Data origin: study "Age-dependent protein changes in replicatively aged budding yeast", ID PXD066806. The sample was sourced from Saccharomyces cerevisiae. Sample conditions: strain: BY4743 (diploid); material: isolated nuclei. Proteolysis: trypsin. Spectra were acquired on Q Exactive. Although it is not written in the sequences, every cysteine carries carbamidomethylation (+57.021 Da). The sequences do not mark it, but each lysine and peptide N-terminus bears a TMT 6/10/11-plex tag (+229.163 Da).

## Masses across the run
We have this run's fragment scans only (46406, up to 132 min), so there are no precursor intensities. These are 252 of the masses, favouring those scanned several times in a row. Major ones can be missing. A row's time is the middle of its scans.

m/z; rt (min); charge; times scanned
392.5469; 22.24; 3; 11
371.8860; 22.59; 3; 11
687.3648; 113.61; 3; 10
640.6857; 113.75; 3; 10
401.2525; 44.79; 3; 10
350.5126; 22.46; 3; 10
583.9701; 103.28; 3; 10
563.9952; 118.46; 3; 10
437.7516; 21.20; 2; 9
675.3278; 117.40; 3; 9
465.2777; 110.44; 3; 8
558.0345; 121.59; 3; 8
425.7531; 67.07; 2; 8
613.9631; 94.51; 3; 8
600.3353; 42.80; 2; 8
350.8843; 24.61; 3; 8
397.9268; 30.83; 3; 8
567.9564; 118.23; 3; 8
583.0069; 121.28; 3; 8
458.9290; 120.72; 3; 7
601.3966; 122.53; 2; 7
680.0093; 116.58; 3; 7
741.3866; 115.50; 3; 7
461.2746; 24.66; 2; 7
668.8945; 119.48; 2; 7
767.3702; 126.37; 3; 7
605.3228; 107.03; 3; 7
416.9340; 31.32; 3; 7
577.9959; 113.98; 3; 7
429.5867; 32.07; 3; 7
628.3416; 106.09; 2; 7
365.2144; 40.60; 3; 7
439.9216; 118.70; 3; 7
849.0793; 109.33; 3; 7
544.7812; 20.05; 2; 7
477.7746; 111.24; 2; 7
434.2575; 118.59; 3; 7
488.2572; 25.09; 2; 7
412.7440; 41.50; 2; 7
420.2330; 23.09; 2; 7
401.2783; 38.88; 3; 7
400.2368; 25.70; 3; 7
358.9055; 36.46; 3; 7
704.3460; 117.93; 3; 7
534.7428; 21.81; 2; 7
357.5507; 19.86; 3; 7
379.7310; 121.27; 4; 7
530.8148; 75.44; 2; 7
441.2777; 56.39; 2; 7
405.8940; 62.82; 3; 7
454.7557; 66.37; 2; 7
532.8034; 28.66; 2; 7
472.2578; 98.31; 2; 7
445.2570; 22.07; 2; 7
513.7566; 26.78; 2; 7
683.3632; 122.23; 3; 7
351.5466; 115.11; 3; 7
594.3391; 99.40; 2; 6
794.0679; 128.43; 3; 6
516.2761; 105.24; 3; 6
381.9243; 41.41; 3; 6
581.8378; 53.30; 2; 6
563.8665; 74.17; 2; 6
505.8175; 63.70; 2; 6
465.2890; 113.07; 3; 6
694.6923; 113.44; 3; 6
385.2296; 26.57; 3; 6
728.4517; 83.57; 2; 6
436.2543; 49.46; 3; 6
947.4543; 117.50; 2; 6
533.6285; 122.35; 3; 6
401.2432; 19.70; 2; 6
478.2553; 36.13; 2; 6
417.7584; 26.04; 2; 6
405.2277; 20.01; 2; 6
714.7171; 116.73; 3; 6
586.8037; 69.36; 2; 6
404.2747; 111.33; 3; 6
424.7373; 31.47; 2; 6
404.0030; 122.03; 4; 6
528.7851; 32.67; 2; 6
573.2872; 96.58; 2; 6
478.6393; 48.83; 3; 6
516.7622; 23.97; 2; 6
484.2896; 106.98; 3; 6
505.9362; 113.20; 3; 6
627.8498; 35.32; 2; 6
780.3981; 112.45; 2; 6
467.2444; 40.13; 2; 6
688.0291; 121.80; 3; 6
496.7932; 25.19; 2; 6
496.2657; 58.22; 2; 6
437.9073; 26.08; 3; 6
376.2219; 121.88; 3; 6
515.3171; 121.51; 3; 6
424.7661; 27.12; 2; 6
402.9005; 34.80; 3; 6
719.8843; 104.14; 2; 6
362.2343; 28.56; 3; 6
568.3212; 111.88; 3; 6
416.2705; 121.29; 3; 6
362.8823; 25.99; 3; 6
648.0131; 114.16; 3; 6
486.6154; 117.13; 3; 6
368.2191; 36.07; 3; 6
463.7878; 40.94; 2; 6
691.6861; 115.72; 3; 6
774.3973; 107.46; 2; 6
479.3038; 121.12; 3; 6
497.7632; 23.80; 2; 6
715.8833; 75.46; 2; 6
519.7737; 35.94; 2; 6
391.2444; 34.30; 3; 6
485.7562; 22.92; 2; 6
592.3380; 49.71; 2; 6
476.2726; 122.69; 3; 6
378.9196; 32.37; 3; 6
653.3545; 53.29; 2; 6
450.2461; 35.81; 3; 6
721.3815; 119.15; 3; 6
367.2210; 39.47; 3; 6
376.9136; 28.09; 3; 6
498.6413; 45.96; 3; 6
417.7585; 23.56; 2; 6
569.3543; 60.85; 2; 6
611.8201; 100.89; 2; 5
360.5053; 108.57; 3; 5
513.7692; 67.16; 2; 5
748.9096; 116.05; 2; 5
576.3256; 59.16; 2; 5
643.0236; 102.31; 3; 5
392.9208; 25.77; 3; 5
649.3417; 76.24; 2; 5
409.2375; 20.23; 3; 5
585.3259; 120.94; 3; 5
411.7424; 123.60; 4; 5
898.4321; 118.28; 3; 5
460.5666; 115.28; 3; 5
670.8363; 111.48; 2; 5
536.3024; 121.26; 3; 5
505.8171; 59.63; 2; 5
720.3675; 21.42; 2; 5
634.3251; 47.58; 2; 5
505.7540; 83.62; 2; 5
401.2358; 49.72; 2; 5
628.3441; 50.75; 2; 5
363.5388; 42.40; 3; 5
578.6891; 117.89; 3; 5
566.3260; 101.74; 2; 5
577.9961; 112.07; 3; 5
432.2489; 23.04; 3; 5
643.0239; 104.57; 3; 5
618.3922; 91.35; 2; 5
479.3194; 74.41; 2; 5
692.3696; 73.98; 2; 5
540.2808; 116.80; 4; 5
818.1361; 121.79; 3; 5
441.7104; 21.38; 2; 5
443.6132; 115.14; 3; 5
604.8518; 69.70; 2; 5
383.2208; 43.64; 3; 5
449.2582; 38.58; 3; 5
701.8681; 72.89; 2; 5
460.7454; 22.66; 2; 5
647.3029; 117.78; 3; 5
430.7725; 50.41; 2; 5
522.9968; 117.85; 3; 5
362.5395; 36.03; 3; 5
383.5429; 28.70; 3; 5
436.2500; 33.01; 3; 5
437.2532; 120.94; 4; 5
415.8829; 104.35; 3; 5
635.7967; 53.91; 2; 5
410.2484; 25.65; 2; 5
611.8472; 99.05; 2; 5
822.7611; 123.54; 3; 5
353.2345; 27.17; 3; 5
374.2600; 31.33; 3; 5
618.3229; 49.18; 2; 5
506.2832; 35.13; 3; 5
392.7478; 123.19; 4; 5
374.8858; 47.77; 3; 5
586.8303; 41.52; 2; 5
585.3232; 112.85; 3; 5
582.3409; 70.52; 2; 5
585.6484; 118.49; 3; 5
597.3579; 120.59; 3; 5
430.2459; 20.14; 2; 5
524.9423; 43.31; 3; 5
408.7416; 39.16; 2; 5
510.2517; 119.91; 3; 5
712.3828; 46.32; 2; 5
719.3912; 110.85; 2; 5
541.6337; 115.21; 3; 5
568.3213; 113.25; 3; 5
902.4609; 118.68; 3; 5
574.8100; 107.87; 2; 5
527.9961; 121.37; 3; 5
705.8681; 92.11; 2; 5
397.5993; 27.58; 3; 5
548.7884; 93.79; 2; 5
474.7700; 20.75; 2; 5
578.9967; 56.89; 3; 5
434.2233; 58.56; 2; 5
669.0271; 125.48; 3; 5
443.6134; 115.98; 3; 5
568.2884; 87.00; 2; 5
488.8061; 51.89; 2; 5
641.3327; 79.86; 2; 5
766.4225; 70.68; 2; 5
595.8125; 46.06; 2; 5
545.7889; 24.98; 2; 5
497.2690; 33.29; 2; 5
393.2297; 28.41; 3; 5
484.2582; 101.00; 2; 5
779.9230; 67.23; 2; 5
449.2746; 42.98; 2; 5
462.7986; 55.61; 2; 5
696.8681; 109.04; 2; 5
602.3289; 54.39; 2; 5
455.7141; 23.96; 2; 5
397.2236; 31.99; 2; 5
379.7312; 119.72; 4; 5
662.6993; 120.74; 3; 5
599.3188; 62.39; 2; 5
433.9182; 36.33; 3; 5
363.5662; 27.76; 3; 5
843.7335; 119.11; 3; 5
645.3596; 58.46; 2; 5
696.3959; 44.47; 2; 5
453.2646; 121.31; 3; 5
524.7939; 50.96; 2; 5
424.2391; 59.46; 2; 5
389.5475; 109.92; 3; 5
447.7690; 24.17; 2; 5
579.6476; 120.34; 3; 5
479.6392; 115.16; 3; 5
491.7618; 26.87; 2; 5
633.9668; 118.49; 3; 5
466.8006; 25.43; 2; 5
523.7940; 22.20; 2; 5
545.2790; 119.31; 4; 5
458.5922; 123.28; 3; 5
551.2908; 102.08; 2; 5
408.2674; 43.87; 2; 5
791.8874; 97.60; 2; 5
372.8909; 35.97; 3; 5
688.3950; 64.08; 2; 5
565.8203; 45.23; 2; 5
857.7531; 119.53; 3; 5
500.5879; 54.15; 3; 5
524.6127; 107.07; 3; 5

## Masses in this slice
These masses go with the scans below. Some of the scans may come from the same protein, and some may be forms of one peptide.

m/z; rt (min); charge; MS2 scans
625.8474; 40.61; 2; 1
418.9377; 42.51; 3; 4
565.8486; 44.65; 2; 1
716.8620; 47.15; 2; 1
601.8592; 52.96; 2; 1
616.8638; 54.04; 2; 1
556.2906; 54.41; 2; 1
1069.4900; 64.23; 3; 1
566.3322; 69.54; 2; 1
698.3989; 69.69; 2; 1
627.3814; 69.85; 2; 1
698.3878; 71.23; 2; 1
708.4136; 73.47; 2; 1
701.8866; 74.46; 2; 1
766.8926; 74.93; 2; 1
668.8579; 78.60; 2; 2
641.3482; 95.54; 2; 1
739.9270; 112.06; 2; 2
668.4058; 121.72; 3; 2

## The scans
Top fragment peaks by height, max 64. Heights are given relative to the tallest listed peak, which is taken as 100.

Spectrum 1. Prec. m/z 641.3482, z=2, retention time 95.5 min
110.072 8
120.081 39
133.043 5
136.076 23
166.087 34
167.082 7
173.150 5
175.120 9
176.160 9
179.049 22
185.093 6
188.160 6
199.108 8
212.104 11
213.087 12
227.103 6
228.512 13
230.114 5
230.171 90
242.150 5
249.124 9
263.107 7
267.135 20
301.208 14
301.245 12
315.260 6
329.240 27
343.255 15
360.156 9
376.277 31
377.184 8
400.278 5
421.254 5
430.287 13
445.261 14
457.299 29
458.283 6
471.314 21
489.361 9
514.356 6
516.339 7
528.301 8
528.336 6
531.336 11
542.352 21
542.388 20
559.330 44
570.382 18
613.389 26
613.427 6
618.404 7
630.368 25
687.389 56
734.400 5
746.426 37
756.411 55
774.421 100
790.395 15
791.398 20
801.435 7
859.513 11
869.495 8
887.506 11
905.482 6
Annotation: 166.087 (y1) | 267.135 (y2) | 329.240 (b1) | 430.287 (b2) | 559.330 (b3) | 630.368 (b4) | 687.389 (b5) | 774.421 (b6) | 887.506 (b7) | 249.124 (y2-H2O) | 377.184 (y3-H2O) | 756.411 (b6-H2O) | 869.495 (b7-H2O) | 301.245 (a1) | 531.336 (a3) | 746.426 (a6) | 859.513 (a7) | 212.104 (internal QT-H2O) | 230.114 (internal QT) | 242.150 (internal LQ) | 120.081 (imm F) | 230.171 (whole tag)
Likeliest peptide: VTEAGSLQTF - 99%
Protein: Endoplasmic reticulum transmembrane helix translocase (SPF1, P39986)

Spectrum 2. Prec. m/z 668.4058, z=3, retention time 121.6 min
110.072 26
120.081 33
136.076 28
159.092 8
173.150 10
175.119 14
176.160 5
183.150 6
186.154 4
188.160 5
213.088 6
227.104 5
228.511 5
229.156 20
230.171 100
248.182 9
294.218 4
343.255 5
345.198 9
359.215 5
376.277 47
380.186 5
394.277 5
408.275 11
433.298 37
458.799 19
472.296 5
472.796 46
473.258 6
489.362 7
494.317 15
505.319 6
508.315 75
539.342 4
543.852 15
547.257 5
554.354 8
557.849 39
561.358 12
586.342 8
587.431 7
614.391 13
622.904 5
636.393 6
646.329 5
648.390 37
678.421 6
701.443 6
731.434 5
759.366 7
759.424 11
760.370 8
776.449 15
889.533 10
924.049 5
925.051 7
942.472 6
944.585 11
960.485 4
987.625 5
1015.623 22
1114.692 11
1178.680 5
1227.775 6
Annotation: 376.277 (y1) | 433.298 (y2) | 561.358 (y3) | 648.390 (y4) | 776.449 (y5) | 889.533 (y6) | 587.431 (b1) | 294.218 (b1^2+) | 408.275 (b3^2+) | 944.585 (b4) | 472.796 (b4^2+) | 1015.623 (b5) | 508.315 (b5^2+) | 1114.692 (b6) | 557.849 (b6^2+) | 1227.775 (b7) | 614.391 (b7^2+) | 678.421 (b8^2+) | 759.424 (y5-NH3) | 987.625 (a5) | 230.171 (whole tag)
Likeliest peptide: KVEEAVLQSQGK - 99%
Protein: Nuclear GTP-binding protein NUG1 (NUG1, P40010)

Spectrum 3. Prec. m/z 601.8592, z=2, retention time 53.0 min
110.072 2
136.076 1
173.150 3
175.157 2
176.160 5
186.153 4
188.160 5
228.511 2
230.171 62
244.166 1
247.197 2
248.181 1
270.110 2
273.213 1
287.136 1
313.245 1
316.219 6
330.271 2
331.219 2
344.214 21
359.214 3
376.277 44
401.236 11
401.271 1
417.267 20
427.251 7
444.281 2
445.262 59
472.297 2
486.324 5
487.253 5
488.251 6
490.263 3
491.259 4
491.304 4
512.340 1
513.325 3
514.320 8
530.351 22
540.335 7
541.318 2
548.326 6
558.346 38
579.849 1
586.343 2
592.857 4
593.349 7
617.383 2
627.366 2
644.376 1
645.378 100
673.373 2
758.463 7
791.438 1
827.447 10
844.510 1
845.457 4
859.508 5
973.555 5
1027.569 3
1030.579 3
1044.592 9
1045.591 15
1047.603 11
Annotation: 376.277 (y1) | 491.304 (y2) | 548.326 (y3) | 645.378 (y4) | 758.463 (y5) | 859.508 (y6) | 344.214 (b1) | 445.262 (b2) | 558.346 (b3) | 827.447 (b6) | 627.366 (y4-H2O) | 427.251 (b2-H2O) | 540.335 (b3-H2O) | 541.318 (b3-NH3) | 316.219 (a1) | 417.267 (a2) | 530.351 (a3) | 592.857 (p-H2O^2+) | 593.349 (p-NH3^2+) | 270.110 (internal PGD) | 230.171 (whole tag)
Likeliest peptide: NTIPGDK - 99%
Protein: Serine hydroxymethyltransferase, mitochondrial (SHM1, P37292)

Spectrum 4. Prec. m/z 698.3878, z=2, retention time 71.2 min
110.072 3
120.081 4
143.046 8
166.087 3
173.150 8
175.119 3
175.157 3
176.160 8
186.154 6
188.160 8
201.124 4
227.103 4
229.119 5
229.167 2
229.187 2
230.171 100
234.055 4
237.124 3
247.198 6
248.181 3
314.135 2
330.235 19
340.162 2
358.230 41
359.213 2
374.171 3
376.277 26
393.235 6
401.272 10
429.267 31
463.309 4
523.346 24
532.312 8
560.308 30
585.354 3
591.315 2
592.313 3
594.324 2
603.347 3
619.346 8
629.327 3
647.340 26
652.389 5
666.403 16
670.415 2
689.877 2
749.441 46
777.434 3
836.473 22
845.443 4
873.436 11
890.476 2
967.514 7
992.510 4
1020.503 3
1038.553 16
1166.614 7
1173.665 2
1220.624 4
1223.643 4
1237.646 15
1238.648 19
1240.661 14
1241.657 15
Annotation: 376.277 (y1) | 523.346 (y2) | 652.389 (y3) | 749.441 (y4) | 836.473 (y5) | 967.514 (y6) | 1038.553 (y7) | 358.230 (b1) | 429.267 (b2) | 560.308 (b3) | 647.340 (b4) | 873.436 (b6) | 1020.503 (b7) | 629.327 (b4-H2O) | 330.235 (a1) | 401.272 (a2) | 532.312 (a3) | 619.346 (a4) | 845.443 (a6) | 992.510 (a7) | 689.877 (p-NH3^2+) | 227.103 (internal PE) | 314.135 (internal SPE) | 374.171 (internal PEF) | 120.081 (imm F) | 230.171 (whole tag)
Likeliest peptide: QAMSPEFK - 99%
Protein: Serine hydroxymethyltransferase, mitochondrial (SHM1, P37292)

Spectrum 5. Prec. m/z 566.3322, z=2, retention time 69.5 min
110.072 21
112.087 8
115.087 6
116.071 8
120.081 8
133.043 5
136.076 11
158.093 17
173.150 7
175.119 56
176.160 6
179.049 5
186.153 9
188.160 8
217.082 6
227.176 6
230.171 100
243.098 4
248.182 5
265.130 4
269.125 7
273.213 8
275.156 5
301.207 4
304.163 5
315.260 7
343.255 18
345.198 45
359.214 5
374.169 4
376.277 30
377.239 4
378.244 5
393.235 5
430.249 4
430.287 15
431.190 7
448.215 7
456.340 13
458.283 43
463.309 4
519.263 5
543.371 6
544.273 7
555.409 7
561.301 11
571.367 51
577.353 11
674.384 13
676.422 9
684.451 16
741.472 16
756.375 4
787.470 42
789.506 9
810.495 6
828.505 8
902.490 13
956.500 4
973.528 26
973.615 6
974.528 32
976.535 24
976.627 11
Annotation: 175.119 (y1) | 304.163 (y2) | 448.215 (y4) | 561.301 (y5) | 674.384 (y6) | 787.470 (y7) | 345.198 (b1) | 458.283 (b2) | 571.367 (b3) | 684.451 (b4) | 741.472 (b5) | 828.505 (b6) | 158.093 (y1-NH3) | 374.169 (y3-NH3) | 431.190 (y4-NH3) | 544.273 (y5-NH3) | 810.495 (b6-H2O) | 430.287 (a2) | 543.371 (a3) | 217.082 (internal SE) | 227.176 (internal II) | 112.087 (imm R-NH3) | 230.171 (whole tag)
Likeliest peptide: DIIIGSER - 99%
Protein: General negative regulator of transcription subunit 3 (NOT3, P06102)

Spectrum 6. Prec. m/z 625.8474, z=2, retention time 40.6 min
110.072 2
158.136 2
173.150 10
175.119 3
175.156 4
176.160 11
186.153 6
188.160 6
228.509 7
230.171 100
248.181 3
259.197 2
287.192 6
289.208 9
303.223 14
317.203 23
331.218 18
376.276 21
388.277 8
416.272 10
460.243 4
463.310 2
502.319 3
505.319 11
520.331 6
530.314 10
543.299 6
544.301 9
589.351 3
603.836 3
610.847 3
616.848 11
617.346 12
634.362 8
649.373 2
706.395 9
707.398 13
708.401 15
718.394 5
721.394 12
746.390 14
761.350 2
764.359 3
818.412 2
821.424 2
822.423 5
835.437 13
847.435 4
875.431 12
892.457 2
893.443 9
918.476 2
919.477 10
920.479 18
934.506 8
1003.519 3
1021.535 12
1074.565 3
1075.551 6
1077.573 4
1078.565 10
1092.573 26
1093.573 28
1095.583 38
Annotation: 376.276 (y1) | 505.319 (y2) | 634.362 (y3) | 721.394 (y4) | 835.437 (y5) | 934.506 (y6) | 317.203 (b1) | 416.272 (b2) | 530.314 (b3) | 617.346 (b4) | 746.390 (b5) | 875.431 (b6) | 818.412 (y5-NH3) | 289.208 (a1) | 388.277 (a2) | 502.319 (a3) | 589.351 (a4) | 718.394 (a5) | 847.435 (a6) | 616.848 (p-H2O^2+) | 230.171 (whole tag)
Likeliest peptide: SVNSEEK - 90%
Protein: Ribosomal RNA small subunit methyltransferase NEP1 (EMG1, Q06287)

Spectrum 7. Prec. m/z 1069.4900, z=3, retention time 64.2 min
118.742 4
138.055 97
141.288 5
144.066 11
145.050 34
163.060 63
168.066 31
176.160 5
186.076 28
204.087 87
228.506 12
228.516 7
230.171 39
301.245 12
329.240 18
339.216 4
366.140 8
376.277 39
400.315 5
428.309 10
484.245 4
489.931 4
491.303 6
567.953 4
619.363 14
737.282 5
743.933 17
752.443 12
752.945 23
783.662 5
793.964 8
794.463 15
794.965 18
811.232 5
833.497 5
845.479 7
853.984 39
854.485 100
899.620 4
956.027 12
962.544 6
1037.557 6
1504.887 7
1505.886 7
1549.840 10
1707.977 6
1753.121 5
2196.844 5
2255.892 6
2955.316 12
Annotation: 376.277 (y1) | 491.303 (y2) | 619.363 (y3) | 833.497 (y5) | 962.544 (y6) | 329.240 (b1) | 428.309 (b2) | 301.245 (a1) | 400.315 (a2) | 138.055 (ox HexNAc fragment) | 144.066 (ox HexNAc fragment) | 168.066 (ox HexNAc-2H2O) | 186.076 (ox HexNAc-H2O) | 204.087 (ox HexNAc) | 366.140 (ox HexHexNAc) | 752.443 (Y0^2+) | 853.984 (Y1^2+) | 230.171 (whole tag)
Likeliest peptide: VVN(HexNAc2Hex8)ETIQDK - 90%
Protein: Protein YGP1 (YGP1, P38616)

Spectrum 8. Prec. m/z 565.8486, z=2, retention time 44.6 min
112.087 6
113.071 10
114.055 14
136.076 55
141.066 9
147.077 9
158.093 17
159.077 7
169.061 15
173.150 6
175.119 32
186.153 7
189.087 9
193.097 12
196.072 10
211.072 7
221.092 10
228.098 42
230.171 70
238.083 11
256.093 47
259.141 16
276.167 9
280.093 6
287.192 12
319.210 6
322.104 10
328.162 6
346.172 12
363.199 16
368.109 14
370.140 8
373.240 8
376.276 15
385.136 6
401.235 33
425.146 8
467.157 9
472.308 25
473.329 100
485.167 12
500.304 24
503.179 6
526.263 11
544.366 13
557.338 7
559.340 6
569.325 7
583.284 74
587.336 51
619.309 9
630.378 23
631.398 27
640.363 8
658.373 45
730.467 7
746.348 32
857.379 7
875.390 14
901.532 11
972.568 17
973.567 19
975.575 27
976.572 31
Annotation: 376.276 (y1) | 473.329 (y2) | 544.366 (y3) | 631.398 (y4) | 730.467 (y5) | 287.192 (b1) | 401.235 (b2) | 500.304 (b3) | 587.336 (b4) | 658.373 (b5) | 569.325 (b4-H2O) | 640.363 (b5-H2O) | 373.240 (a2) | 472.308 (a3) | 559.340 (a4) | 630.378 (a5) | 557.338 (p-NH3^2+) | 230.171 (whole tag)
Likeliest peptide: GNVSAPK - 99%
Protein: Nucleolar complex-associated protein 3 (NOC3, Q07896)

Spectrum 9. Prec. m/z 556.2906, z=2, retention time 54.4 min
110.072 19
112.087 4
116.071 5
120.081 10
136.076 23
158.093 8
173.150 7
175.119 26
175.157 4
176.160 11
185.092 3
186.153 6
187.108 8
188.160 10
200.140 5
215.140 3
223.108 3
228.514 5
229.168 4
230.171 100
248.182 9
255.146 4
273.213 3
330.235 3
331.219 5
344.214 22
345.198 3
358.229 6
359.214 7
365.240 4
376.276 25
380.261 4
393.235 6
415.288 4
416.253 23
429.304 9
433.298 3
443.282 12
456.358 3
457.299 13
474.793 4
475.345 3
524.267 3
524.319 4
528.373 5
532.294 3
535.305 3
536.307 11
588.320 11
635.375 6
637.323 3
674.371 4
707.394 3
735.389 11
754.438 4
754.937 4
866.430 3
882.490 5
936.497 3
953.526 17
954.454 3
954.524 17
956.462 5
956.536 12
Annotation: 175.119 (y1) | 524.267 (y4) | 358.229 (b1) | 588.320 (b3) | 735.389 (b4) | 866.430 (b5) | 158.093 (y1-NH3) | 330.235 (a1) | 707.394 (a4) | 112.087 (imm R-NH3) | 120.081 (imm F) | 230.171 (whole tag)
Likeliest peptide: QTEFMAR - 90%
Protein: Endoplasmic reticulum transmembrane helix translocase (SPF1, P39986)

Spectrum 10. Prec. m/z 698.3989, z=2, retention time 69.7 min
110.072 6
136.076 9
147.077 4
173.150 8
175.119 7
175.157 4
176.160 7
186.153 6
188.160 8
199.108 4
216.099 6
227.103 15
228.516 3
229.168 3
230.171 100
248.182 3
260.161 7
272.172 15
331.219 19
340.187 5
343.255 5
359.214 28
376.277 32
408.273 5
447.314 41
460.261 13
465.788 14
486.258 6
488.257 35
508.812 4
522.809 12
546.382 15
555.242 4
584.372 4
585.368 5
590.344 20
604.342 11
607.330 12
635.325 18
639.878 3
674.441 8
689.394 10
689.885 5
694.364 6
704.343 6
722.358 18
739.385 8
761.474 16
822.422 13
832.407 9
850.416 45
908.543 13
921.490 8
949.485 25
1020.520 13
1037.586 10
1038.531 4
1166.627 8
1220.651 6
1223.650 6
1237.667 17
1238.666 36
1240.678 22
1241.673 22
Annotation: 376.277 (y1) | 447.314 (y2) | 546.382 (y3) | 674.441 (y4) | 761.474 (y5) | 908.543 (y6) | 1037.586 (y7) | 359.214 (b1) | 488.257 (b2) | 635.325 (b3) | 722.358 (b4) | 850.416 (b5) | 949.485 (b6) | 1020.520 (b7) | 704.343 (b4-H2O) | 832.407 (b5-H2O) | 331.219 (a1) | 460.261 (a2) | 607.330 (a3) | 694.364 (a4) | 822.422 (a5) | 921.490 (a6) | 689.394 (p-H2O^2+) | 689.885 (p-NH3^2+) | 216.099 (internal SQ) | 230.171 (whole tag)
Likeliest peptide: EEFSQVAK - 99%
Protein: Serine hydroxymethyltransferase, mitochondrial (SHM1, P37292)

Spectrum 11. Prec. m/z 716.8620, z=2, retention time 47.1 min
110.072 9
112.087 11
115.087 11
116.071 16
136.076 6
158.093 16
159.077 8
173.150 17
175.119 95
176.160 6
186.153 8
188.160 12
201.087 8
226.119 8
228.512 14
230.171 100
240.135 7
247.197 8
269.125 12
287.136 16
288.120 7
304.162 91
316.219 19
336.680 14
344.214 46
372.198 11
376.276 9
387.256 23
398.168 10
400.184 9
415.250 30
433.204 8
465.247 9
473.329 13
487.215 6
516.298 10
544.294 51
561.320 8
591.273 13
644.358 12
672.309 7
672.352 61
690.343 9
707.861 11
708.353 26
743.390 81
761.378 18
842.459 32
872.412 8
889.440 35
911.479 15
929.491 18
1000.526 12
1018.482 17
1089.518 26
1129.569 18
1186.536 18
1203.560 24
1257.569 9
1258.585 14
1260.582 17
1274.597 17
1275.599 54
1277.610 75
Annotation: 175.119 (y1) | 304.162 (y2) | 433.204 (y3) | 591.273 (y5) | 690.343 (y6) | 761.378 (y7) | 889.440 (y8) | 1018.482 (y9) | 1089.518 (y10) | 344.214 (b1) | 415.250 (b2) | 544.294 (b3) | 672.352 (b4) | 743.390 (b5) | 842.459 (b6) | 929.491 (b7) | 1000.526 (b8) | 1129.569 (b9) | 158.093 (y1-NH3) | 287.136 (y2-NH3) | 487.215 (y4-NH3) | 872.412 (y8-NH3) | 911.479 (b7-H2O) | 316.219 (a1) | 387.256 (a2) | 516.298 (a3) | 644.358 (a4) | 707.861 (p-H2O^2+) | 708.353 (p-NH3^2+) | 159.077 (internal SA) | 201.087 (internal AE) | 288.120 (internal SAE) | 400.184 (internal AEQA) | 112.087 (imm R-NH3) | 230.171 (whole tag)
Likeliest peptide: NAEQAVSAEER - 99%
Protein: Nucleolar complex-associated protein 3 (NOC3, Q07896)

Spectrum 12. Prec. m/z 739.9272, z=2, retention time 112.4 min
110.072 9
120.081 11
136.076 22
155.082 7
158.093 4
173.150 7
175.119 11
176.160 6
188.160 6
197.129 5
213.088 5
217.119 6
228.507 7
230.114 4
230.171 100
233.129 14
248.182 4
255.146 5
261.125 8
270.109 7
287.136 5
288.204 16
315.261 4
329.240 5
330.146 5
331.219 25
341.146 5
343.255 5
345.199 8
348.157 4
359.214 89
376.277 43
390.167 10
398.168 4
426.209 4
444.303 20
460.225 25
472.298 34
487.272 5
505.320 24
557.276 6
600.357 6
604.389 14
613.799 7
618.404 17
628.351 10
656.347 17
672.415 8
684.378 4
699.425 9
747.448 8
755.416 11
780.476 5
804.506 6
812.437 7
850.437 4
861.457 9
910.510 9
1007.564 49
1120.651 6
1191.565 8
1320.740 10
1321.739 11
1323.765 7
Annotation: 376.277 (y1) | 505.320 (y2) | 618.404 (y3) | 747.448 (y4) | 910.510 (y5) | 1007.564 (y6) | 1120.651 (y7) | 359.214 (b1) | 472.298 (b2) | 861.457 (b5) | 331.219 (a1) | 444.303 (a2) | 233.129 (internal PY-CO) | 261.125 (internal PY) | 390.167 (internal PYE) | 136.076 (imm Y) | 230.171 (whole tag)
Likeliest peptide: EIPYELEK - 99%
Protein: Serine hydroxymethyltransferase, mitochondrial (SHM1, P37292)

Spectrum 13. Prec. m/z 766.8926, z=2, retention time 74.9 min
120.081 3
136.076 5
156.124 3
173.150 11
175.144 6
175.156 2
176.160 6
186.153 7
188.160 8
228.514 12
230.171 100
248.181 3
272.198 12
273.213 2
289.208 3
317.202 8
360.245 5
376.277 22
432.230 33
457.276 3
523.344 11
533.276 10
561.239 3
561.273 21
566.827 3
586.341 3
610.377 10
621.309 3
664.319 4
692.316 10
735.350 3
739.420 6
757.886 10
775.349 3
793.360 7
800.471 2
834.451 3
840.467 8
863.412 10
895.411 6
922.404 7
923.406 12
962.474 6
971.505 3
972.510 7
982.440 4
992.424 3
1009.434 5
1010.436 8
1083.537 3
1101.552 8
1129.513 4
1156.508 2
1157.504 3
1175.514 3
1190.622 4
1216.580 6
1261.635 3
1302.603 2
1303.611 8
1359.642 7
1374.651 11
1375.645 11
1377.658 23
Annotation: 376.277 (y1) | 523.344 (y2) | 610.377 (y3) | 739.420 (y4) | 840.467 (y5) | 971.505 (y6) | 317.202 (b1) | 432.230 (b2) | 561.273 (b3) | 692.316 (b4) | 793.360 (b5) | 922.404 (b6) | 1009.434 (b7) | 1156.508 (b8) | 775.349 (b5-H2O) | 289.208 (a1) | 533.276 (a3) | 664.319 (a4) | 120.081 (imm F) | 230.171 (whole tag) | 923.406 (b6 13C) | 972.510 (y6 13C) | 1010.436 (b7 13C) | 1157.504 (b8 13C)
Likeliest peptide: SDEMTESFK as its M+1 isotope - 99%
Protein: Nuclear GTP-binding protein NUG1 (NUG1, P40010)

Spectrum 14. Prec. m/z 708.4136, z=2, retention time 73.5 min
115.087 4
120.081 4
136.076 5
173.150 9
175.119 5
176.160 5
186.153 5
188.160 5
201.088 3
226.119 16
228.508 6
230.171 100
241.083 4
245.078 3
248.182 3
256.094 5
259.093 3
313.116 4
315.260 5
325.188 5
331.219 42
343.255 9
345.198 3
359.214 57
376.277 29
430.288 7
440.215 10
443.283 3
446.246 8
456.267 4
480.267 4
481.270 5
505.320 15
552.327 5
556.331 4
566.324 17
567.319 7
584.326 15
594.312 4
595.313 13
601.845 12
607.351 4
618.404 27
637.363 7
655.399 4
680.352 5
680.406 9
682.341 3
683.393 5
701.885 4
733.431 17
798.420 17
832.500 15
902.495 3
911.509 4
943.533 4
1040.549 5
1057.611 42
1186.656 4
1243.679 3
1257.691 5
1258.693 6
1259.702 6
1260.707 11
Annotation: 376.277 (y1) | 505.320 (y2) | 618.404 (y3) | 733.431 (y4) | 832.500 (y5) | 1057.611 (y7) | 359.214 (b1) | 456.267 (b2) | 584.326 (b3) | 683.393 (b4) | 798.420 (b5) | 911.509 (b6) | 1040.549 (b7) | 943.533 (y6-NH3) | 331.219 (a1) | 556.331 (a3) | 655.399 (a4) | 226.119 (internal PQ) | 325.188 (internal PQV) | 440.215 (internal PQVD) | 682.341 (internal PQVDLE) | 230.171 (whole tag)
Likeliest peptide: EPQVDLEK - 99%
Protein: Endoplasmic reticulum transmembrane helix translocase (SPF1, P39986)

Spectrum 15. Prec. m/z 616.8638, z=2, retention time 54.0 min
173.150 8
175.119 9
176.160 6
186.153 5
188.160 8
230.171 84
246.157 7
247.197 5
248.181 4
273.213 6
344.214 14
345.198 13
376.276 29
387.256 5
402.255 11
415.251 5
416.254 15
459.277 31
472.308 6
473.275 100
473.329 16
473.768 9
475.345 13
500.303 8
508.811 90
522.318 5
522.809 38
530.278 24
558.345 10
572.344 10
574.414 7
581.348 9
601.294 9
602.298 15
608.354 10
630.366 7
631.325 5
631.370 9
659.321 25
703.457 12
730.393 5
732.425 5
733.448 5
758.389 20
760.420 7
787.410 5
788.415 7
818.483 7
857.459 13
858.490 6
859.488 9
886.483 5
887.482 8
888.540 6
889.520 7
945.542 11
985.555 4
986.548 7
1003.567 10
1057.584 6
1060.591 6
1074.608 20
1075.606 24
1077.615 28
Annotation: 376.276 (y1) | 475.345 (y2) | 574.414 (y3) | 703.457 (y4) | 818.483 (y5) | 889.520 (y6) | 344.214 (b1) | 415.251 (b2) | 530.278 (b3) | 659.321 (b4) | 758.389 (b5) | 857.459 (b6) | 387.256 (a2) | 631.325 (a4) | 730.393 (a5) | 608.354 (p-NH3^2+) | 230.171 (whole tag)
Likeliest peptide: NADEVVK - 99%
Protein: Uncharacterized mitochondrial membrane protein FMP10 (FMP10, P40098)

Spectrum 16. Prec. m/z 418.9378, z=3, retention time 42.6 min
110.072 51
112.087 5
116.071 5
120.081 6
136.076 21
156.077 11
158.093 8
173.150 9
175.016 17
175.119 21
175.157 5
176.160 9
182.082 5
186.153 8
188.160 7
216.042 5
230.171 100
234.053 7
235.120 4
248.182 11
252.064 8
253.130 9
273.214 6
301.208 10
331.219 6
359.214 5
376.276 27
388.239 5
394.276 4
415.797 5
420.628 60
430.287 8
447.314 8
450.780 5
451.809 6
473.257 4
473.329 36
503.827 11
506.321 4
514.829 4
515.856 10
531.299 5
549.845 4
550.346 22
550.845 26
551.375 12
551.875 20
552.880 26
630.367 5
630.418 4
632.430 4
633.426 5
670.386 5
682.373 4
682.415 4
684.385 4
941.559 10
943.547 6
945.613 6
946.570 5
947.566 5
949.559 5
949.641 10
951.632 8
Annotation: no ion series assigned
Likeliest peptide: none found

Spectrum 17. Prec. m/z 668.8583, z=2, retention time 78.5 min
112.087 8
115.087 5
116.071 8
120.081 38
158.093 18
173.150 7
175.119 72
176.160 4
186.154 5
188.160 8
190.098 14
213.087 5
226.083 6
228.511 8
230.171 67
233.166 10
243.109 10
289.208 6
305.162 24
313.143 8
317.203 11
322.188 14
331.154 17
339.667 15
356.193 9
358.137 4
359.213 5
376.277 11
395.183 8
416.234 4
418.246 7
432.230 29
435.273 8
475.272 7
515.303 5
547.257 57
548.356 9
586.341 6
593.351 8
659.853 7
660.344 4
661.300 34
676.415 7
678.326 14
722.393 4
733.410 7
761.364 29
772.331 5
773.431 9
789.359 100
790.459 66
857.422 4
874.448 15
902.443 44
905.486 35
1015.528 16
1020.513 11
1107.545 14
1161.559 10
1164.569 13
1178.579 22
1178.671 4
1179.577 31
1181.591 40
Annotation: 175.119 (y1) | 322.188 (y2) | 435.273 (y3) | 548.356 (y4) | 676.415 (y5) | 790.459 (y6) | 905.486 (y7) | 1020.513 (y8) | 317.203 (b1) | 432.230 (b2) | 547.257 (b3) | 661.300 (b4) | 789.359 (b5) | 902.443 (b6) | 1015.528 (b7) | 158.093 (y1-NH3) | 305.162 (y2-NH3) | 418.246 (y3-NH3) | 773.431 (y6-NH3) | 772.331 (b5-NH3) | 289.208 (a1) | 761.364 (a5) | 874.448 (a6) | 659.853 (p-H2O^2+) | 660.344 (p-NH3^2+) | 243.109 (internal NQ) | 356.193 (internal NQL) | 358.137 (internal DNQ) | 112.087 (imm R-NH3) | 120.081 (imm F) | 230.171 (whole tag)
Likeliest peptide: SDDNQLLFR - 99%
Protein: Endoplasmic reticulum transmembrane helix translocase (SPF1, P39986)

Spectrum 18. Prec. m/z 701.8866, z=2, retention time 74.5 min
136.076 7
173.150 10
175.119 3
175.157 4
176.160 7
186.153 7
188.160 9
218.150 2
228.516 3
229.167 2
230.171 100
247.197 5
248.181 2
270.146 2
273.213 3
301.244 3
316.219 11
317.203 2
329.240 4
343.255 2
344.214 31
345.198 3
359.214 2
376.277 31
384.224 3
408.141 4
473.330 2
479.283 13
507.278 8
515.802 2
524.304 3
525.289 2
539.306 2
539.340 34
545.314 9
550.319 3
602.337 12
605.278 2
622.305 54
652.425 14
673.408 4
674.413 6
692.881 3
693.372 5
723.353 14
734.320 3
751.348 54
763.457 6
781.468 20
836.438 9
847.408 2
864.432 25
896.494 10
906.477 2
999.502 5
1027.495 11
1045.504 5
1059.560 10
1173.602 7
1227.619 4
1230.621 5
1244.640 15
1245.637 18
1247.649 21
Annotation: 376.277 (y1) | 539.340 (y2) | 652.425 (y3) | 781.468 (y4) | 896.494 (y5) | 1059.560 (y6) | 344.214 (b1) | 507.278 (b2) | 622.305 (b3) | 751.348 (b4) | 864.432 (b5) | 1027.495 (b6) | 763.457 (y4-H2O) | 605.278 (b3-NH3) | 734.320 (b4-NH3) | 847.408 (b5-NH3) | 316.219 (a1) | 479.283 (a2) | 723.353 (a4) | 836.438 (a5) | 999.502 (a6) | 692.881 (p-H2O^2+) | 693.372 (p-NH3^2+) | 408.141 (internal YDE) | 136.076 (imm Y) | 230.171 (whole tag)
Likeliest peptide: NYDEIYK - 99%
Protein: Endoplasmic reticulum transmembrane helix translocase (SPF1, P39986)

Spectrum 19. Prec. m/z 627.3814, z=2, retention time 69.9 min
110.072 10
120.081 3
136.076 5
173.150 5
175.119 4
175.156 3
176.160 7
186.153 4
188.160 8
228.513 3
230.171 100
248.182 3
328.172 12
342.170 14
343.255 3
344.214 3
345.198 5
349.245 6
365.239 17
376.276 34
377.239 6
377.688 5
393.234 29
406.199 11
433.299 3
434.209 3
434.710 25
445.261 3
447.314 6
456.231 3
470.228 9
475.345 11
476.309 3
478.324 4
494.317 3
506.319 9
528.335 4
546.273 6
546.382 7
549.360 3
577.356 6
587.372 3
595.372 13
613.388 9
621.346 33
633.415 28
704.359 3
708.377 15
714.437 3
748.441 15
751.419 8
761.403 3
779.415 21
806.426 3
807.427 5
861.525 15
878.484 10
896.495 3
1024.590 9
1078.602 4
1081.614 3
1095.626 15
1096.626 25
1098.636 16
Annotation: 376.276 (y1) | 475.345 (y2) | 546.382 (y3) | 633.415 (y4) | 748.441 (y5) | 861.525 (y6) | 393.234 (b1) | 506.319 (b2) | 621.346 (b3) | 708.377 (b4) | 779.415 (b5) | 878.484 (b6) | 761.403 (b5-H2O) | 365.239 (a1) | 478.324 (a2) | 751.419 (a5) | 136.076 (imm Y) | 230.171 (whole tag)
Likeliest peptide: YIDSAVK - 99%
Protein: Serine hydroxymethyltransferase, mitochondrial (SHM1, P37292)

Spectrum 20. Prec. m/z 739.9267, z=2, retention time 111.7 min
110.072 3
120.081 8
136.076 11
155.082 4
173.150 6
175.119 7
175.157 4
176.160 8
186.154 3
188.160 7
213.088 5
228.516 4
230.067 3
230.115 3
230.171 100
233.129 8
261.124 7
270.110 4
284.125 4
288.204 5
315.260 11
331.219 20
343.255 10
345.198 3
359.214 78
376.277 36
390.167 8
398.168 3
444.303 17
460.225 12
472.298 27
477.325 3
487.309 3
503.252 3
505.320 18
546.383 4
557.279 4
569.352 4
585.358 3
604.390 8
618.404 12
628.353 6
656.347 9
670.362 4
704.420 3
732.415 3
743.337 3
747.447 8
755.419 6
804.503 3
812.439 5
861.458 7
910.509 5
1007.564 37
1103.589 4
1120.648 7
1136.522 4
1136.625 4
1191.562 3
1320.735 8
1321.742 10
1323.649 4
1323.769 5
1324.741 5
The same precursor as scan 12. The peaks in common include scan 12's b5, y1, y2, y3, y4, y5, y6 and y7.
Annotation: 376.277 (y1) | 505.320 (y2) | 618.404 (y3) | 747.447 (y4) | 910.509 (y5) | 1007.564 (y6) | 1120.648 (y7) | 359.214 (b1) | 472.298 (b2) | 569.352 (b3) | 732.415 (b4) | 861.458 (b5) | 1103.589 (b7) | 487.309 (y2-H2O) | 331.219 (a1) | 444.303 (a2) | 704.420 (a4) | 233.129 (internal PY-CO) | 261.124 (internal PY) | 390.167 (internal PYE) | 503.252 (internal IPYE) | 136.076 (imm Y) | 230.171 (whole tag)
Likeliest peptide: EIPYELEK - 99%
Protein: Serine hydroxymethyltransferase, mitochondrial (SHM1, P37292)

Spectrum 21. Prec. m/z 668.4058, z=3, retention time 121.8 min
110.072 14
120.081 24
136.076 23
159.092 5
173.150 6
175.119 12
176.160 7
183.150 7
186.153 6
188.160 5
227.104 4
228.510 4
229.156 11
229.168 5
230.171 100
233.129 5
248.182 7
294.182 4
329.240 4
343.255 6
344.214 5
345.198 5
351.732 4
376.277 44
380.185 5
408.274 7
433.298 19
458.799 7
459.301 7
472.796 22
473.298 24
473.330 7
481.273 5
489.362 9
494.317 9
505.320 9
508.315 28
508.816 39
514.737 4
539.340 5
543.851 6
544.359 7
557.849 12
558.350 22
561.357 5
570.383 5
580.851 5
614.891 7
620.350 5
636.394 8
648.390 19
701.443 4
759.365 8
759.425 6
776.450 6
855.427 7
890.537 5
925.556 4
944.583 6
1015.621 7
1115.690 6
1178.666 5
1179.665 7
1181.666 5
Same precursor as scan 2 and at about the same time. The peaks in common include that scan's b5, b5^2+, b6^2+, y1, y2, y3, y4 and y5.
Annotation: 376.277 (y1) | 433.298 (y2) | 561.357 (y3) | 648.390 (y4) | 776.450 (y5) | 408.274 (b3^2+) | 944.583 (b4) | 472.796 (b4^2+) | 1015.621 (b5) | 508.315 (b5^2+) | 557.849 (b6^2+) | 759.425 (y5-NH3) | 230.171 (whole tag) | 473.298 (b4^2+ 13C)
Likeliest peptide: KVEEAVLQSQGK - 98%
Protein: Nuclear GTP-binding protein NUG1 (NUG1, P40010)

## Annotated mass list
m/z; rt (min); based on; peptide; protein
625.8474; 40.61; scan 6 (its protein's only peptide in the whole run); SVNSEEK; EMG1 (rests on one peptide)
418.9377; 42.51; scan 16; no label; -
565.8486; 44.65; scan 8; GNVSAPK; NOC3
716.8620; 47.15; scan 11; NAEQAVSAEER; NOC3
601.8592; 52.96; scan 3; NTIPGDK; SHM1
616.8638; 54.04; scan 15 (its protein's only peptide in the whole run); NADEVVK; FMP10 (rests on one peptide)
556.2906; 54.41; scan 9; QTEFMAR; SPF1
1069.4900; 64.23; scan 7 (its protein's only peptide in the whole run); VVN(HexNAc2Hex8)ETIQDK; YGP1 (rests on one peptide)
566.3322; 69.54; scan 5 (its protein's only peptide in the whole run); DIIIGSER; NOT3 (rests on one peptide)
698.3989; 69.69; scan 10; EEFSQVAK; SHM1
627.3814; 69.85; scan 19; YIDSAVK; SHM1
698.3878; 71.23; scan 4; QAMSPEFK; SHM1
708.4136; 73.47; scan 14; EPQVDLEK; SPF1
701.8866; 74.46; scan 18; NYDEIYK; SPF1
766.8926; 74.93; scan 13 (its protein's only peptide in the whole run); SDEMTESFK as its M+1 isotope; NUG1 (rests on one peptide)
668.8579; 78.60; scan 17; SDDNQLLFR; SPF1
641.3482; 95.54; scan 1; VTEAGSLQTF; SPF1
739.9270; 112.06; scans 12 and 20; EIPYELEK; SHM1
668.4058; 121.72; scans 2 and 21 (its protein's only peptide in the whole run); KVEEAVLQSQGK; NUG1 (rests on one peptide)

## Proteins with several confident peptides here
- Scans 1, 9, 14, 17 and 18: 5 peptides of Endoplasmic reticulum transmembrane helix translocase (SPF1, P39986). These scans cover residues 118-127, 620-626, 727-735, 860-866 and 1087-1094 of its 1215 residues.
- Scans 2, 13 and 21: 2 peptides of Nuclear GTP-binding protein NUG1 (NUG1, P40010). These scans cover residues 195-206 and 386-394 of its 520 residues.
- Scans 3, 4, 10, 12, 19 and 20: 5 peptides of Serine hydroxymethyltransferase, mitochondrial (SHM1, P37292). These scans cover residues 290-297, 325-332, 394-400 and 423-437 of its 490 residues.
- Scans 8 and 11: 2 peptides of Nucleolar complex-associated protein 3 (NOC3, Q07896). These scans cover residues 354-360 and 389-399 of its 663 residues.